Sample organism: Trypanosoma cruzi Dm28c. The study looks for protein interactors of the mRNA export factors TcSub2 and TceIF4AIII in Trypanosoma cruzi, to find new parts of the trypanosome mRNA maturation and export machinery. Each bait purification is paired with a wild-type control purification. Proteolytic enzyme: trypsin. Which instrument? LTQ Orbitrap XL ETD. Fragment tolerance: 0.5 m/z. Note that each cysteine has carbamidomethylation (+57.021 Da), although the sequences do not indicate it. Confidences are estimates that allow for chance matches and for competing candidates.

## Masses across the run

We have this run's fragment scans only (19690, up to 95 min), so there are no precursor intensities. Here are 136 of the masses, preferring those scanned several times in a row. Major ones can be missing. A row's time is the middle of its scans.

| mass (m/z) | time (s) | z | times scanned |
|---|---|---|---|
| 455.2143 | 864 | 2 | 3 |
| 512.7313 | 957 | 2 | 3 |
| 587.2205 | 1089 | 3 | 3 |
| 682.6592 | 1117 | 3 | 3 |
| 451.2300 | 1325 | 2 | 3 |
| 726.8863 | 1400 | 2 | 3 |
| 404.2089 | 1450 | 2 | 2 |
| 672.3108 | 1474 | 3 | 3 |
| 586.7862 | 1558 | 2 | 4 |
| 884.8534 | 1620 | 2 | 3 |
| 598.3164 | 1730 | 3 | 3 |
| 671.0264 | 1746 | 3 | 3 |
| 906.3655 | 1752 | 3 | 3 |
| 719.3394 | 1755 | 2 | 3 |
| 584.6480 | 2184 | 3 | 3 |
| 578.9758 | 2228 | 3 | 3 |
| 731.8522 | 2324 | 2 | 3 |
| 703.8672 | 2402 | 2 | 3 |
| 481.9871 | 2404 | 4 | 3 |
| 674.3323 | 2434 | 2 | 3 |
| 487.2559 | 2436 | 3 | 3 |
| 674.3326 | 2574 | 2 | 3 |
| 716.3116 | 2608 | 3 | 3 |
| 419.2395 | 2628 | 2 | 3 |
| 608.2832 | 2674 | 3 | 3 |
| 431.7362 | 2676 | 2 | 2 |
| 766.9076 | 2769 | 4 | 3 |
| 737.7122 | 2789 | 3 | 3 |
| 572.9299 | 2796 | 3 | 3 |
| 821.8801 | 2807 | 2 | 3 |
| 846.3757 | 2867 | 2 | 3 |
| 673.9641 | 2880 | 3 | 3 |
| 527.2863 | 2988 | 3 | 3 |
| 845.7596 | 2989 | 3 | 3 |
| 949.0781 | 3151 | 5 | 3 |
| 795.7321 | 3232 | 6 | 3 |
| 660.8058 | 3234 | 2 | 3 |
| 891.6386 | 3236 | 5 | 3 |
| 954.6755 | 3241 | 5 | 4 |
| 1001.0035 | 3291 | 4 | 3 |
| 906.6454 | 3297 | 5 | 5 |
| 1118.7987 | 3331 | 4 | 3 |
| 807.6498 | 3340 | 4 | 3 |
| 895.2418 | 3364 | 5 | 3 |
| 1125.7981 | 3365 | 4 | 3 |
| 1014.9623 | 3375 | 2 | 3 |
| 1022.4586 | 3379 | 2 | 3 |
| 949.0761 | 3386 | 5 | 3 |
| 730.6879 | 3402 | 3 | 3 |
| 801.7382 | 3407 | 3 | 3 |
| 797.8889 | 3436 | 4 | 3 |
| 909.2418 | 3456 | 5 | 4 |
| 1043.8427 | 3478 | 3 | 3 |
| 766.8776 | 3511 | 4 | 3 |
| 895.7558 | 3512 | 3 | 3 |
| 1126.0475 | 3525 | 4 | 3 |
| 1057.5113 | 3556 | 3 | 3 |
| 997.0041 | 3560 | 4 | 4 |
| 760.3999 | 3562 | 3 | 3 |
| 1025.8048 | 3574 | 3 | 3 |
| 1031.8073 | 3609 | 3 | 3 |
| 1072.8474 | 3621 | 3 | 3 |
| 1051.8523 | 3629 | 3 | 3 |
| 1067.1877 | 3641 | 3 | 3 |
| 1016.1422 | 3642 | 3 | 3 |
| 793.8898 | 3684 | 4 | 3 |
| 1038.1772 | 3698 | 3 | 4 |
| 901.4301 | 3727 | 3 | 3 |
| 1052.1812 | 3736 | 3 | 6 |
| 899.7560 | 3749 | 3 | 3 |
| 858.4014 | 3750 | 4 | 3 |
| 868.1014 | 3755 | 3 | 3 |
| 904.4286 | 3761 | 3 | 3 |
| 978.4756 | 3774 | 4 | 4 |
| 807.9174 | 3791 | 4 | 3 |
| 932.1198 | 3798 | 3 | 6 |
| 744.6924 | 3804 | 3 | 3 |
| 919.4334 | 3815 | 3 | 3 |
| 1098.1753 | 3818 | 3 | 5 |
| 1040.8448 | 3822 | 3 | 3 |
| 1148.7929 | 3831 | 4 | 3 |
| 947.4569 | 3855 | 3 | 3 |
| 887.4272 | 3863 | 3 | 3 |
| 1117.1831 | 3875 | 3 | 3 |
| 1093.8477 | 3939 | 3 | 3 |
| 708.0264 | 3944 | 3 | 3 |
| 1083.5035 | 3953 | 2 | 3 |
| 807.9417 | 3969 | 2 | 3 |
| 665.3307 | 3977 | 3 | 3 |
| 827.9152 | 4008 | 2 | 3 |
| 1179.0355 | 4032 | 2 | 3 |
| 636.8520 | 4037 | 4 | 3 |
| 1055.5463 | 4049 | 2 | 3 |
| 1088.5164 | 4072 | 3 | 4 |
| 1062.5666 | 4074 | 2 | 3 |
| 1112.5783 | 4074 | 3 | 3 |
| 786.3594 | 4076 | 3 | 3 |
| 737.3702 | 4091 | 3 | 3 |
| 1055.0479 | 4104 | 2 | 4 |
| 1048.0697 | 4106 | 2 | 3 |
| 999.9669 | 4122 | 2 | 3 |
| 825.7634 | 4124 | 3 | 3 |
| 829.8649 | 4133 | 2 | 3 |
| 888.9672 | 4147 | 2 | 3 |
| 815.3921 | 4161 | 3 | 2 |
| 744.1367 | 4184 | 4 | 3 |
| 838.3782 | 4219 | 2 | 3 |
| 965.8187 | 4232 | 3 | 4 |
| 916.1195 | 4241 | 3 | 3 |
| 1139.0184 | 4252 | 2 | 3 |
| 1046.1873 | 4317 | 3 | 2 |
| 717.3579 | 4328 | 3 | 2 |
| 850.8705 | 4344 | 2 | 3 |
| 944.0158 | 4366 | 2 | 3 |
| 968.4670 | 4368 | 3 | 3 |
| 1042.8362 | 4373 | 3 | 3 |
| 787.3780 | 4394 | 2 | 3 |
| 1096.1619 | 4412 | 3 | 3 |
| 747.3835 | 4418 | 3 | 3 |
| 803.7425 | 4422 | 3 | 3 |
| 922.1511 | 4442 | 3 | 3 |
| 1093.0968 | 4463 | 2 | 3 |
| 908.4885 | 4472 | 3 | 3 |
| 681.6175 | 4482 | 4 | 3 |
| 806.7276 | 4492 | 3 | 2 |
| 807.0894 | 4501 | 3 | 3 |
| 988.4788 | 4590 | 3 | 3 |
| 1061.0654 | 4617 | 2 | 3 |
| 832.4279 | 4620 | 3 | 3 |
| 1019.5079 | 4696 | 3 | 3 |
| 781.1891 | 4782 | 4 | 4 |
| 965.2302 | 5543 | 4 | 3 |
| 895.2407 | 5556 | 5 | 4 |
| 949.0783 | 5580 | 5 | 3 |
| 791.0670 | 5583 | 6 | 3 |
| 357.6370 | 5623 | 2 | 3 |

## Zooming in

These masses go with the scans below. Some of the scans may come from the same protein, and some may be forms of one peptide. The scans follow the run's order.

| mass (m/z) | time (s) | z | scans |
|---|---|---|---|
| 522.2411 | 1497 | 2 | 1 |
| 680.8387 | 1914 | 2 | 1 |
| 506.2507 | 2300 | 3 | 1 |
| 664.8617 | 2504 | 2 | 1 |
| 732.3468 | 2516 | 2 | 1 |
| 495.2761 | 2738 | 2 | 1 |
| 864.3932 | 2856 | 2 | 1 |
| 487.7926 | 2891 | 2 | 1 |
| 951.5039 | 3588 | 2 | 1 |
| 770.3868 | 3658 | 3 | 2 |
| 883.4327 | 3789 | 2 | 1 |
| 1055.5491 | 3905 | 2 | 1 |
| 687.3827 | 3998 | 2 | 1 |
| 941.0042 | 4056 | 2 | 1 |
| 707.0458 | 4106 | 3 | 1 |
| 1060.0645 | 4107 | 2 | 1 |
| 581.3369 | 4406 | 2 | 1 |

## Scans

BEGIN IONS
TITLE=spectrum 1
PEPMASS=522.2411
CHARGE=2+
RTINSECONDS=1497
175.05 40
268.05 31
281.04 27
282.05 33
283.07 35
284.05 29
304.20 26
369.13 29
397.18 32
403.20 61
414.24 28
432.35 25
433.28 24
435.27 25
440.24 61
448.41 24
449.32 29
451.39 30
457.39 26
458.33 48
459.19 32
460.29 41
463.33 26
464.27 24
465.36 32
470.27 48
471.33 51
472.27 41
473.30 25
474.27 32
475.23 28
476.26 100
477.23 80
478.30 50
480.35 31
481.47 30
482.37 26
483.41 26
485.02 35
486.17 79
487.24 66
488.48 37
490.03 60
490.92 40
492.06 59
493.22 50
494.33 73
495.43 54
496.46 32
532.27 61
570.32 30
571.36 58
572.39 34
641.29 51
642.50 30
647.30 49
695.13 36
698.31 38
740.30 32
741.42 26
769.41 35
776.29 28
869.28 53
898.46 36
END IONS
Match: [-17.0265]-QREDEVER 0.90
Fragment matches:
175.05	y1
268.05	b2
304.20	y2
369.13	a3
397.18	b3
403.20	y3
435.27	b7^2
532.27	y4
641.29	b5
647.30	y5
740.30	b6
776.29	y6
869.28	b7

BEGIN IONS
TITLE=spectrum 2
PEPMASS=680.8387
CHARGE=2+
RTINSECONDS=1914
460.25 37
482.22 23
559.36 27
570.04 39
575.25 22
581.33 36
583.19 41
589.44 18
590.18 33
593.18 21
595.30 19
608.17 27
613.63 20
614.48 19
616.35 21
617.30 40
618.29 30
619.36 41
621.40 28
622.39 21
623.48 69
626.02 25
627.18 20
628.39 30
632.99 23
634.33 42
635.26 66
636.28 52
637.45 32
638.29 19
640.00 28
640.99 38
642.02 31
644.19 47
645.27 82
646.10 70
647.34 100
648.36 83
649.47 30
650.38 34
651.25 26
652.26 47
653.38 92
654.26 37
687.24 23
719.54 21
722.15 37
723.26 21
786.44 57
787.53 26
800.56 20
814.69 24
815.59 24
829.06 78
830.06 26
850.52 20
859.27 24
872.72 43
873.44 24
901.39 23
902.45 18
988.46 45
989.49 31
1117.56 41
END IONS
Match: DKESDVQVAVDR 0.90
Fragment matches:
460.25	y4 or b4
559.36	y5
575.25	b5
623.48	y11^2
687.24	y6
786.44	y7
787.53	y7 iso1
873.44	a8
901.39	b8 or y8
988.46	y9
989.49	y9 iso1
1117.56	y10

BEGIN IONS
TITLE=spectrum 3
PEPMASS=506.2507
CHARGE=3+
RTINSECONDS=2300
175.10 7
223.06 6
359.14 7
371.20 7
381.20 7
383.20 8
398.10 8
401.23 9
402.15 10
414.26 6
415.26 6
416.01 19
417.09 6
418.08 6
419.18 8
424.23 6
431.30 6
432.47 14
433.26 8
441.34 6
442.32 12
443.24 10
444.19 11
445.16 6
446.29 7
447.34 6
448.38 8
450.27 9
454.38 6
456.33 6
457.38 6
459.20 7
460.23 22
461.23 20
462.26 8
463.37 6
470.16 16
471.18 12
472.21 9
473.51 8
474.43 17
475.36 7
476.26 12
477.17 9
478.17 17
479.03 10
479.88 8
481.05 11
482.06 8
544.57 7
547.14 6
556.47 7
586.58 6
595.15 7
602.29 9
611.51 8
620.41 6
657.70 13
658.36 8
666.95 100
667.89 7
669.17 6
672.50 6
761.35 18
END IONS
Match: ALEDVHAAYDGTVR 0.90
Fragment matches:
175.10	y1
401.23	a4
402.15	y11^3
414.26	y4-18
432.47	y4
547.14	y5
602.29	y11^2
666.95	y12^2

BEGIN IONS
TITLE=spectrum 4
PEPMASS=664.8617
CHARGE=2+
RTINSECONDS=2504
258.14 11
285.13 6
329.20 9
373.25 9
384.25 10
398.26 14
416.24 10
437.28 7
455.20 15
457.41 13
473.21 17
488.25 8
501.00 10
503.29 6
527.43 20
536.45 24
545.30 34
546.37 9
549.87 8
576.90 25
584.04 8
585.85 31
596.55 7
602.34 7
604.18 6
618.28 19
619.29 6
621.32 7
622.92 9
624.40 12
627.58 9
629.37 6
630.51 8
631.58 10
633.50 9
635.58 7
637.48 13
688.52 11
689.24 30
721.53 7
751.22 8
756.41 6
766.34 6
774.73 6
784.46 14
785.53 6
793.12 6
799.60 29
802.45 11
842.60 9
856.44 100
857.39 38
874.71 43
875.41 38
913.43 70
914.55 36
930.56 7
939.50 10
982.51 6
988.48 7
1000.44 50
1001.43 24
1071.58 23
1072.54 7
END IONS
Match: SAVASGPITGDVVR 0.99
Fragment matches:
258.14	b3
329.20	b4
373.25	y3
398.26	b5-18
416.24	b5
455.20	b6-18
457.41	y9^2
473.21	b6
488.25	y4
501.00	y10^2
536.45	y11^2
545.30	y5
546.37	y5 iso1
585.85	y12^2
621.32	y13^2
629.37	y6-17
756.41	a9
766.34	b9-18
784.46	b9
785.53	b9 iso1
856.44	y8
857.39	y8 iso1
913.43	y9
914.55	y9 iso1
982.51	y10-18
1000.44	y10
1001.43	y10 iso1
1071.58	y11
1072.54	y11 iso1

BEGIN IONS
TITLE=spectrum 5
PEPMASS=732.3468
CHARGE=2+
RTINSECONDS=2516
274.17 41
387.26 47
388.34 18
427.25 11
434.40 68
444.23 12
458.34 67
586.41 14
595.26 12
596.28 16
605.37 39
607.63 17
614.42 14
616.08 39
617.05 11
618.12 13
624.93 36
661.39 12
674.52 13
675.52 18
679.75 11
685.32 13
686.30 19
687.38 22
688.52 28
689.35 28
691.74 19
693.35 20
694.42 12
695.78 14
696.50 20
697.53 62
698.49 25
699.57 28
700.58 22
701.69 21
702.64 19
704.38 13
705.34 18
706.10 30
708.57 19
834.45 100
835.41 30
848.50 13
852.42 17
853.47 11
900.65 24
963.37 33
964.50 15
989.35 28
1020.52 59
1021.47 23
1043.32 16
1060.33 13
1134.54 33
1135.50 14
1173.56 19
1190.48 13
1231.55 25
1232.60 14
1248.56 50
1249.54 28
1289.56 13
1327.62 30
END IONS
Match: SQNNGEDNFAIVR 0.99
Fragment matches:
274.17	y2
387.26	y3
444.23	b4
458.34	y4
605.37	y5
624.93	y11^2
834.45	y7
835.41	y7 iso1
963.37	y8
964.50	y8 iso1
989.35	b9-17
1020.52	y9
1021.47	y9 iso1
1060.33	b10-17
1134.54	y10
1135.50	y10 iso1
1173.56	b11-17
1190.48	b11
1231.55	y11-17
1232.60	y11-17 iso1
1248.56	y11
1249.54	y11 iso1
1289.56	b12

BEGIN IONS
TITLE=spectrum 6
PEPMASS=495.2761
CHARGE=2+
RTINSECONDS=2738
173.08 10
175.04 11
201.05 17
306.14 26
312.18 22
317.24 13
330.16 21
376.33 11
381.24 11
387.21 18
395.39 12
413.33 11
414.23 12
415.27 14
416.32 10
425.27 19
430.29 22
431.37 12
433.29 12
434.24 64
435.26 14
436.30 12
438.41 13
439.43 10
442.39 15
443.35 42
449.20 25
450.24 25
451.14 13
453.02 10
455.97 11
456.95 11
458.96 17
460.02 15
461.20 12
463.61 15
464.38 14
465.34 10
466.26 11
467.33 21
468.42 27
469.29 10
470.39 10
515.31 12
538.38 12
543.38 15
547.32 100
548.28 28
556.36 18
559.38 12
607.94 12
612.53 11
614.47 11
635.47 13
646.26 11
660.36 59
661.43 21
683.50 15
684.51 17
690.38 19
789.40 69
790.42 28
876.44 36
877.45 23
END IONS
Match: ISEILQMR 0.99
Fragment matches:
173.08	a2
175.04	y1
201.05	b2
306.14	y2
312.18	b3-18
330.16	b3
395.39	y6^2
425.27	b4-18
434.24	y3
435.26	y3 iso1
443.35	b4
547.32	y4
548.28	y4 iso1
556.36	b5
660.36	y5
661.43	y5 iso1
789.40	y6
790.42	y6 iso1
876.44	y7
877.45	y7 iso1

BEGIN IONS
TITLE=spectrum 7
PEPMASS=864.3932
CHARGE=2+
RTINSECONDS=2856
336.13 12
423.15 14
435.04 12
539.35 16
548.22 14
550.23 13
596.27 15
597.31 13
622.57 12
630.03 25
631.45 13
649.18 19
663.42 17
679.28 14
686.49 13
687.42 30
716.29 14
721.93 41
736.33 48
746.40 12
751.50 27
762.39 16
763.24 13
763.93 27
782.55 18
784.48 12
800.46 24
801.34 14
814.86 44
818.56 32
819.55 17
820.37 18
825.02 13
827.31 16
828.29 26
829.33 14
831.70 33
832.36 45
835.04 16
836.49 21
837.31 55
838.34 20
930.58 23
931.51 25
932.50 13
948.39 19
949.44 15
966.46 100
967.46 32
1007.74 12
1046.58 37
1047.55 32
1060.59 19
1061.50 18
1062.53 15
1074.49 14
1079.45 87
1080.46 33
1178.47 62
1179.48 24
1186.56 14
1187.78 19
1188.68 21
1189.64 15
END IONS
Match: VDDGYVIETGMANDTK 0.99
Fragment matches:
548.22	y5
550.23	b5
649.18	b6
679.28	y6
736.33	y7
762.39	b7
814.86	y15^2
837.31	y8
838.34	y8 iso1
948.39	y9-18
966.46	y9
967.46	y9 iso1
1079.45	y10
1080.46	y10 iso1
1178.47	y11
1179.48	y11 iso1

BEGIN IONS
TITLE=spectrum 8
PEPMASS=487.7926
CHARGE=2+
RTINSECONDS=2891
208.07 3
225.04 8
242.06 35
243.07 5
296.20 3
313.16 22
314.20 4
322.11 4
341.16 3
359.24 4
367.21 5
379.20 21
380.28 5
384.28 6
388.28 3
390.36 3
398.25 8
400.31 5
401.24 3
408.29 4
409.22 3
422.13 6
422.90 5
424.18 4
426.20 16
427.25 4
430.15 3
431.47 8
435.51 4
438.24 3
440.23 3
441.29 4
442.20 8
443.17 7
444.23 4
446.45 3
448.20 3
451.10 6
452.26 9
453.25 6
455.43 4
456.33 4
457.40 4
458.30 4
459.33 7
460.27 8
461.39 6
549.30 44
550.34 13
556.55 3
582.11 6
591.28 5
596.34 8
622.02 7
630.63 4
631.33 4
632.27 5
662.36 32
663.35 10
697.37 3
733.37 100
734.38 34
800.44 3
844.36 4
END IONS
Match: LQAIAVGFR 0.99
Fragment matches:
225.04	b2-17
242.06	b2
296.20	b3-17
313.16	b3
322.11	y2
379.20	y3
380.28	y3 iso1
398.25	a4
408.29	b4-18
426.20	b4
427.25	b4 iso1
431.47	y8^2
460.27	y4-18
549.30	y5
550.34	y5 iso1
596.34	b6
662.36	y6
663.35	y6 iso1
733.37	y7
734.38	y7 iso1
800.44	b8

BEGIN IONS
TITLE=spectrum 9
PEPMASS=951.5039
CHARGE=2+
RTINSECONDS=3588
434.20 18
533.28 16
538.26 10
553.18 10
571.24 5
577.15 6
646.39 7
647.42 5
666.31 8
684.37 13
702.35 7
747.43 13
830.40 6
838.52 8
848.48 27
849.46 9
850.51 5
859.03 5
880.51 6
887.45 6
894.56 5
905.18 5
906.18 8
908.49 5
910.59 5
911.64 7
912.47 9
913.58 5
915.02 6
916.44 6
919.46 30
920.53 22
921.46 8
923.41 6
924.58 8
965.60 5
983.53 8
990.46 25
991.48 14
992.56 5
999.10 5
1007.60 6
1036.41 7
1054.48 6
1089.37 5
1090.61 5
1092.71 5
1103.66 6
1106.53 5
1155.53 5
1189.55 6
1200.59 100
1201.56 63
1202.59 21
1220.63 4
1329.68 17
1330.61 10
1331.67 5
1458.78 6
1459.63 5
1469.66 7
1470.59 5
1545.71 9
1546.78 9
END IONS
Match: GSVLSEEPIAATTLVCVR 0.99
Fragment matches:
434.20	y3
533.28	y4
646.39	y5
684.37	b7-18
702.35	b7
747.43	y6
830.40	y7-18
848.48	y7
849.46	y7 iso1
894.56	b9-18
912.47	b9
913.58	b9 iso1
919.46	y8
920.53	y8 iso1
965.60	b10-18
983.53	b10
990.46	y9
991.48	y9 iso1
1054.48	b11
1103.66	y10
1155.53	b12
1200.59	y11
1201.56	y11 iso1
1329.68	y12
1330.61	y12 iso1
1458.78	y13
1459.63	y13 iso1
1545.71	y14
1546.78	y14 iso1

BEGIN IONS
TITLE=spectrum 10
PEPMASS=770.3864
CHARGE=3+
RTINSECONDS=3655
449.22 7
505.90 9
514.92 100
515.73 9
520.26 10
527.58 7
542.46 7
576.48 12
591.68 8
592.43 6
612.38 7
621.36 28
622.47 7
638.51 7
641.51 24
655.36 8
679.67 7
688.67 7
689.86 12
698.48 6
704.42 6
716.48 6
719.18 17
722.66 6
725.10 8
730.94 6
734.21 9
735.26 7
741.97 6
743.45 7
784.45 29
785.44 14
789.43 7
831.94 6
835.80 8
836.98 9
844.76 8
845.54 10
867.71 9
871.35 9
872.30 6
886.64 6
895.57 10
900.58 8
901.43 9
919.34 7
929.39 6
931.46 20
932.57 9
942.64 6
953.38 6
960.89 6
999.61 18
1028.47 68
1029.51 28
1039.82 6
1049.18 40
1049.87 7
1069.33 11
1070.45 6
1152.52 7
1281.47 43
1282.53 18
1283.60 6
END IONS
Match: LVVVDEHSSDAEPFYTFVVR 0.90
Fragment matches:
514.92	y8^2
520.26	y4
621.36	y5
622.47	y5 iso1
641.51	b12^2
655.36	b6
689.86	b13^2
784.45	y6
785.44	y6 iso1
835.80	b15-18^2
844.76	b15^2
895.57	b16^2
931.46	y7
932.57	y7 iso1
999.61	y17^2
1028.47	y8
1029.51	y8 iso1
1049.18	y18^2
1152.52	b11
1281.47	b12
1282.53	b12 iso1

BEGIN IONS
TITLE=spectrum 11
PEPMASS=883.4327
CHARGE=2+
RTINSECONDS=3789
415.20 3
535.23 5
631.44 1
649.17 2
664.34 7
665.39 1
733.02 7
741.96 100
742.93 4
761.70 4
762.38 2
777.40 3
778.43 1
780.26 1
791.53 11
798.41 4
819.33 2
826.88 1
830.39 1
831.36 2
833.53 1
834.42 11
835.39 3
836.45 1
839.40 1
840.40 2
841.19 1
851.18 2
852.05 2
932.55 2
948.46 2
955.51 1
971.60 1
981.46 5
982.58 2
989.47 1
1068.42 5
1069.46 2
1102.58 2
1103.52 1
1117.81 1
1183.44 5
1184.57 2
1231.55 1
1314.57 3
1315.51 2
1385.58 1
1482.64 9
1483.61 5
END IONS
Match: ALVPAMDSFGLETQMR 0.99
Fragment matches:
535.23	y4
664.34	y5
665.39	y5 iso1
733.02	y13-18^2
741.96	y13^2
777.40	y6
778.43	y6 iso1
791.53	y14^2
834.42	y7
835.39	y7 iso1
981.46	y8
982.58	y8 iso1
989.47	b10
1068.42	y9
1069.46	y9 iso1
1102.58	b11
1103.52	b11 iso1
1183.44	y10
1184.57	y10 iso1
1231.55	b12
1482.64	y13
1483.61	y13 iso1

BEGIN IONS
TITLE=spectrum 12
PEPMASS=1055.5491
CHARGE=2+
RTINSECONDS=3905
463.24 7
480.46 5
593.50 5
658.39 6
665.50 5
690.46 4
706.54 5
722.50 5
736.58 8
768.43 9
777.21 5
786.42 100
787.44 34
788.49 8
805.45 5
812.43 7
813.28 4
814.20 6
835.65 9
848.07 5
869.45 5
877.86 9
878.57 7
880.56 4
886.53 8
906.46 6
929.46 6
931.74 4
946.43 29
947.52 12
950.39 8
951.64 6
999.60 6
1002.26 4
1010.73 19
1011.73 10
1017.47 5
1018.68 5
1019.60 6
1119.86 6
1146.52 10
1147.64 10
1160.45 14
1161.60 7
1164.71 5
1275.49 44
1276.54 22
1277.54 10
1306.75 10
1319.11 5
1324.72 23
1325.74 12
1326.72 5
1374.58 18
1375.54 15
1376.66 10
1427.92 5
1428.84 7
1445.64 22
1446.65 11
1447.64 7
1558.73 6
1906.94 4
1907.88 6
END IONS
Match: LLEPVLAVDITCPPECVGK 0.99
Fragment matches:
463.24	y4
665.50	b6
736.58	b7
768.43	y7-18
786.42	y7
787.44	y7 iso1
835.65	b8
877.86	y16^2
929.46	y8-17
946.43	y8
947.52	y8 iso1
950.39	b9
1146.52	b11-18
1160.45	y10
1161.60	y10 iso1
1164.71	b11
1275.49	y11
1276.54	y11 iso1
1306.75	b12-18
1324.72	b12
1325.74	b12 iso1
1374.58	y12
1375.54	y12 iso1
1445.64	y13
1446.65	y13 iso1
1558.73	y14
1906.94	b17
1907.88	b17 iso1

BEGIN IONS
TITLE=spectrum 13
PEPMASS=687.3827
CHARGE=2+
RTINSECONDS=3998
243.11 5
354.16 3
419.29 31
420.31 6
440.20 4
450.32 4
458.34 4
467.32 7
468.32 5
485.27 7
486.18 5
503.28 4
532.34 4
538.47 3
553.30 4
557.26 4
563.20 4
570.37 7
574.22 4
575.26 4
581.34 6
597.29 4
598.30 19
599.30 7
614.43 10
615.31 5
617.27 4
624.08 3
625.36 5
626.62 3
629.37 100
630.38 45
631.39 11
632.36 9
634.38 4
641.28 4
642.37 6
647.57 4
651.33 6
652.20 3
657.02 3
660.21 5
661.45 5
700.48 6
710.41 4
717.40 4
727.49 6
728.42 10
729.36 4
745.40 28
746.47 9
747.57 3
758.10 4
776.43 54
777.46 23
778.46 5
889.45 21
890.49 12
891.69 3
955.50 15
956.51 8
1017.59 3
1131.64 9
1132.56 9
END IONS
Match: IEGGQLFPLPFR 0.99
Fragment matches:
243.11	b2
419.29	y3
420.31	y3 iso1
467.32	b5-18
485.27	b5
532.34	y4
570.37	a6
581.34	b6-17
598.30	b6
599.30	b6 iso1
629.37	y5
630.38	y5 iso1
717.40	a7
728.42	b7-17
729.36	b7-17 iso1
745.40	b7
746.47	b7 iso1
776.43	y6
777.46	y6 iso1
889.45	y7
890.49	y7 iso1
955.50	b9
956.51	b9 iso1
1017.59	y8
1131.64	y10

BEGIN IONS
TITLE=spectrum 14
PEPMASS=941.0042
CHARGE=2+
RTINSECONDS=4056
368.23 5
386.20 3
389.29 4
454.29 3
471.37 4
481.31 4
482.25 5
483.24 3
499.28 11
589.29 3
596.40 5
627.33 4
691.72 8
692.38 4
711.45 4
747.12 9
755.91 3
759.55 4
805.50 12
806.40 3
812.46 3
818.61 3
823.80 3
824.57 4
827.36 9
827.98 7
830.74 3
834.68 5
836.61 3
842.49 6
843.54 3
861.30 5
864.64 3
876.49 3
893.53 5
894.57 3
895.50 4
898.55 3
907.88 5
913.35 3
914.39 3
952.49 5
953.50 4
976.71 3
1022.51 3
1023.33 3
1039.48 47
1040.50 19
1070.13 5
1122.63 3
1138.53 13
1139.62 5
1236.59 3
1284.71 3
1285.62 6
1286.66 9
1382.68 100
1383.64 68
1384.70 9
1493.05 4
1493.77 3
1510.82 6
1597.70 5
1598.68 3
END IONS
Match: IGISQPFVSFSETVLEK 0.99
Fragment matches:
389.29	y3
481.31	b5-18
482.25	b5-17
499.28	b5
589.29	y5
596.40	b6
691.72	y12^2
747.12	y13-18^2
755.91	y13^2
805.50	y7
806.40	y7 iso1
824.57	b8-18
842.49	b8
843.54	b8 iso1
952.49	y8
953.50	y8 iso1
1022.51	y9-17
1039.48	y9
1040.50	y9 iso1
1138.53	y10
1139.62	y10 iso1
1285.62	y11
1382.68	y12
1383.64	y12 iso1
1493.77	y13-17
1510.82	y13

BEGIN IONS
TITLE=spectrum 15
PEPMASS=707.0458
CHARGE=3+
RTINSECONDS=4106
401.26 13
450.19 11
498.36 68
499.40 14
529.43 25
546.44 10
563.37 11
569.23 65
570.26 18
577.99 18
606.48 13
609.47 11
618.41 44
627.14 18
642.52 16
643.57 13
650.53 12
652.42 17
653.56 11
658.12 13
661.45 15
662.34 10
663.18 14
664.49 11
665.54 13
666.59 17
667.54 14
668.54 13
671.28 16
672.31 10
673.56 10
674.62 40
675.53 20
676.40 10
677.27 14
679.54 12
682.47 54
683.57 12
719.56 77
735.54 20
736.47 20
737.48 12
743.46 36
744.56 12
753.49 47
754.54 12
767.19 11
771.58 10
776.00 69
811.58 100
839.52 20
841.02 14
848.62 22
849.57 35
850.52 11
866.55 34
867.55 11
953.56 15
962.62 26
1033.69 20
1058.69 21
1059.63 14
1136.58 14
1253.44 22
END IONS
Match: YGLTCETQNSVLAIAPLLR 0.90
Fragment matches:
401.26	y3
498.36	y4
499.40	y4 iso1
569.23	y5
570.26	y5 iso1
577.99	b10^2
618.41	b11-18^2
682.47	y6
683.57	y6 iso1
719.56	b13^2
753.49	y7
754.54	y7 iso1
776.00	b14^2
811.58	b15^2
849.57	y8-17
850.52	y8-17 iso1
866.55	y8
867.55	y8 iso1
1253.44	b11

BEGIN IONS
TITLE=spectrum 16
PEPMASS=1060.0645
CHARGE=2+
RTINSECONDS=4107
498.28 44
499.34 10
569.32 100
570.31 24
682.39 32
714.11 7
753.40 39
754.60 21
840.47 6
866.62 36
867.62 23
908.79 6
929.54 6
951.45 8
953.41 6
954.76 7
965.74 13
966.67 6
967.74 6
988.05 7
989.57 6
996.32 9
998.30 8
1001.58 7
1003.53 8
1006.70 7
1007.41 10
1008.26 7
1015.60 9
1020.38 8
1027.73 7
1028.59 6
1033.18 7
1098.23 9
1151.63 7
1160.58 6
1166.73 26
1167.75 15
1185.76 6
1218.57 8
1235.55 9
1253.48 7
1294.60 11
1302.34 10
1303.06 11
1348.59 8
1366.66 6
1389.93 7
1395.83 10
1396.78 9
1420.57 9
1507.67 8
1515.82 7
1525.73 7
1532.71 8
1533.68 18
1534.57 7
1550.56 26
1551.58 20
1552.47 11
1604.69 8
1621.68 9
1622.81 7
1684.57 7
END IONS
Same neutral mass as scan 15, at another charge and at about the same time. Shared peaks include scan 15's b11, y4, y5, y6, y7 and y8.
Match: YGLTCETQNSVLAIAPLLR 0.99
Fragment matches:
498.28	y4
499.34	y4 iso1
569.32	y5
570.31	y5 iso1
682.39	y6
753.40	y7
754.60	y7 iso1
866.62	y8
867.62	y8 iso1
953.41	b8
965.74	y9
966.67	y9 iso1
1166.73	y11
1167.75	y11 iso1
1235.55	b11-18
1253.48	b11
1294.60	y12
1348.59	b12-18
1366.66	b12
1395.83	y13
1396.78	y13 iso1
1420.57	b13-17
1507.67	y14-17
1532.71	b14-18
1533.68	b14-17
1534.57	b14-17 iso1
1550.56	b14
1551.58	b14 iso1
1604.69	b15-17
1621.68	b15
1622.81	b15 iso1

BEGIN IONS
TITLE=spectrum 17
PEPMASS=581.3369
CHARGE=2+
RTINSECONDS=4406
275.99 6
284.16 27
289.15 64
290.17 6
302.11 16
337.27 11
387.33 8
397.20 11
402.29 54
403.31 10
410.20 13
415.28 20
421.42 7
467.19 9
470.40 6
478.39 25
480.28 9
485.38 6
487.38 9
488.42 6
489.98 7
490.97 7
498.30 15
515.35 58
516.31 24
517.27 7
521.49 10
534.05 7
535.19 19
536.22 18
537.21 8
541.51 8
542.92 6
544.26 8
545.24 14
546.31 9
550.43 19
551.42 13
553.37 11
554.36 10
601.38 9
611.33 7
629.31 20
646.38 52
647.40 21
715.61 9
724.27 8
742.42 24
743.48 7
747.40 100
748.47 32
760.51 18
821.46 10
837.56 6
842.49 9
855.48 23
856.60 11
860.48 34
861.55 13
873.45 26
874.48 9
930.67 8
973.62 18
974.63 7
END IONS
Match: TSLLTMLLGGR 0.99
Fragment matches:
284.16	b3-18
289.15	y3
302.11	b3
387.33	a4
397.20	b4-18
402.29	y4
403.31	y4 iso1
415.28	b4
487.38	y9^2
498.30	b5-18 or y5-17
515.35	y5
629.31	b6-18 or y6-17
646.38	y6
742.42	b7-18
743.48	b7-18 iso1
747.40	y7
748.47	y7 iso1
760.51	b7
842.49	y8-18
855.48	b8-18
856.60	b8-18 iso1
860.48	y8
861.55	y8 iso1
873.45	b8
874.48	b8 iso1
930.67	b9
973.62	y9
974.63	y9 iso1

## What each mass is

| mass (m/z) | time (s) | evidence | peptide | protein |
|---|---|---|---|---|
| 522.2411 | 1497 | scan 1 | [-17.0265]-QREDEVER | U5 small nuclear ribonucleoprotein component (V5AW74) |
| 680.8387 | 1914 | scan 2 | DKESDVQVAVDR | DNA-directed RNA polymerase subunit (V5B7G2) |
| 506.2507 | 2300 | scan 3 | ALEDVHAAYDGTVR | DNA-directed RNA polymerase subunit (V5B7G2) |
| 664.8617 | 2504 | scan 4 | SAVASGPITGDVVR | U5 small nuclear ribonucleoprotein component (V5AW74) |
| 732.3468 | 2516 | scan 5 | SQNNGEDNFAIVR | U5 small nuclear ribonucleoprotein component (V5AW74) |
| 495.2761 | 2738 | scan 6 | ISEILQMR | U5 small nuclear ribonucleoprotein component (V5AW74) |
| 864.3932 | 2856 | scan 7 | VDDGYVIETGMANDTK | DNA-directed RNA polymerase subunit (V5B7G2) |
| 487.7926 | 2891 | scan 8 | LQAIAVGFR | U5 small nuclear ribonucleoprotein component (V5AW74) |
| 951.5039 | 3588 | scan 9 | GSVLSEEPIAATTLVCVR | U5 small nuclear ribonucleoprotein component (V5AW74) |
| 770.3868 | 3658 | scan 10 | LVVVDEHSSDAEPFYTFVVR | U5 small nuclear ribonucleoprotein component (V5AW74) |
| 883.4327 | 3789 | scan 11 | ALVPAMDSFGLETQMR | U5 small nuclear ribonucleoprotein component (V5AW74) |
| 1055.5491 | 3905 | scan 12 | LLEPVLAVDITCPPECVGK | U5 small nuclear ribonucleoprotein component (V5AW74) |
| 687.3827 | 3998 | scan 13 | IEGGQLFPLPFR | DNA-directed RNA polymerase subunit (V5B7G2) |
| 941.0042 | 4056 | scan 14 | IGISQPFVSFSETVLEK | U5 small nuclear ribonucleoprotein component (V5AW74) |
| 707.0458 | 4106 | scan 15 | YGLTCETQNSVLAIAPLLR | U5 small nuclear ribonucleoprotein component (V5AW74) |
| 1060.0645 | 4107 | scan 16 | YGLTCETQNSVLAIAPLLR | U5 small nuclear ribonucleoprotein component (V5AW74) |
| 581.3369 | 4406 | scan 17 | TSLLTMLLGGR | U5 small nuclear ribonucleoprotein component (V5AW74) |

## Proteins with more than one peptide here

- Scans 1, 4, 5, 6, 8, 9, 10, 11, 12, 14, 15, 16 and 17: 12 peptides of U5 small nuclear ribonucleoprotein component (TCDM_06669, V5AW74). These scans cover residues 164-174, 178-185, 451-482, 494-513, 658-674, 772-794, 833-859 and 861-894 of its 958 residues.
- Scans 2, 3, 7 and 13: 4 peptides of DNA-directed RNA polymerase subunit (TCDM_10424, V5B7G2). These scans cover residues 241-252, 800-813, 834-845 and 1196-1211 of its 1703 residues.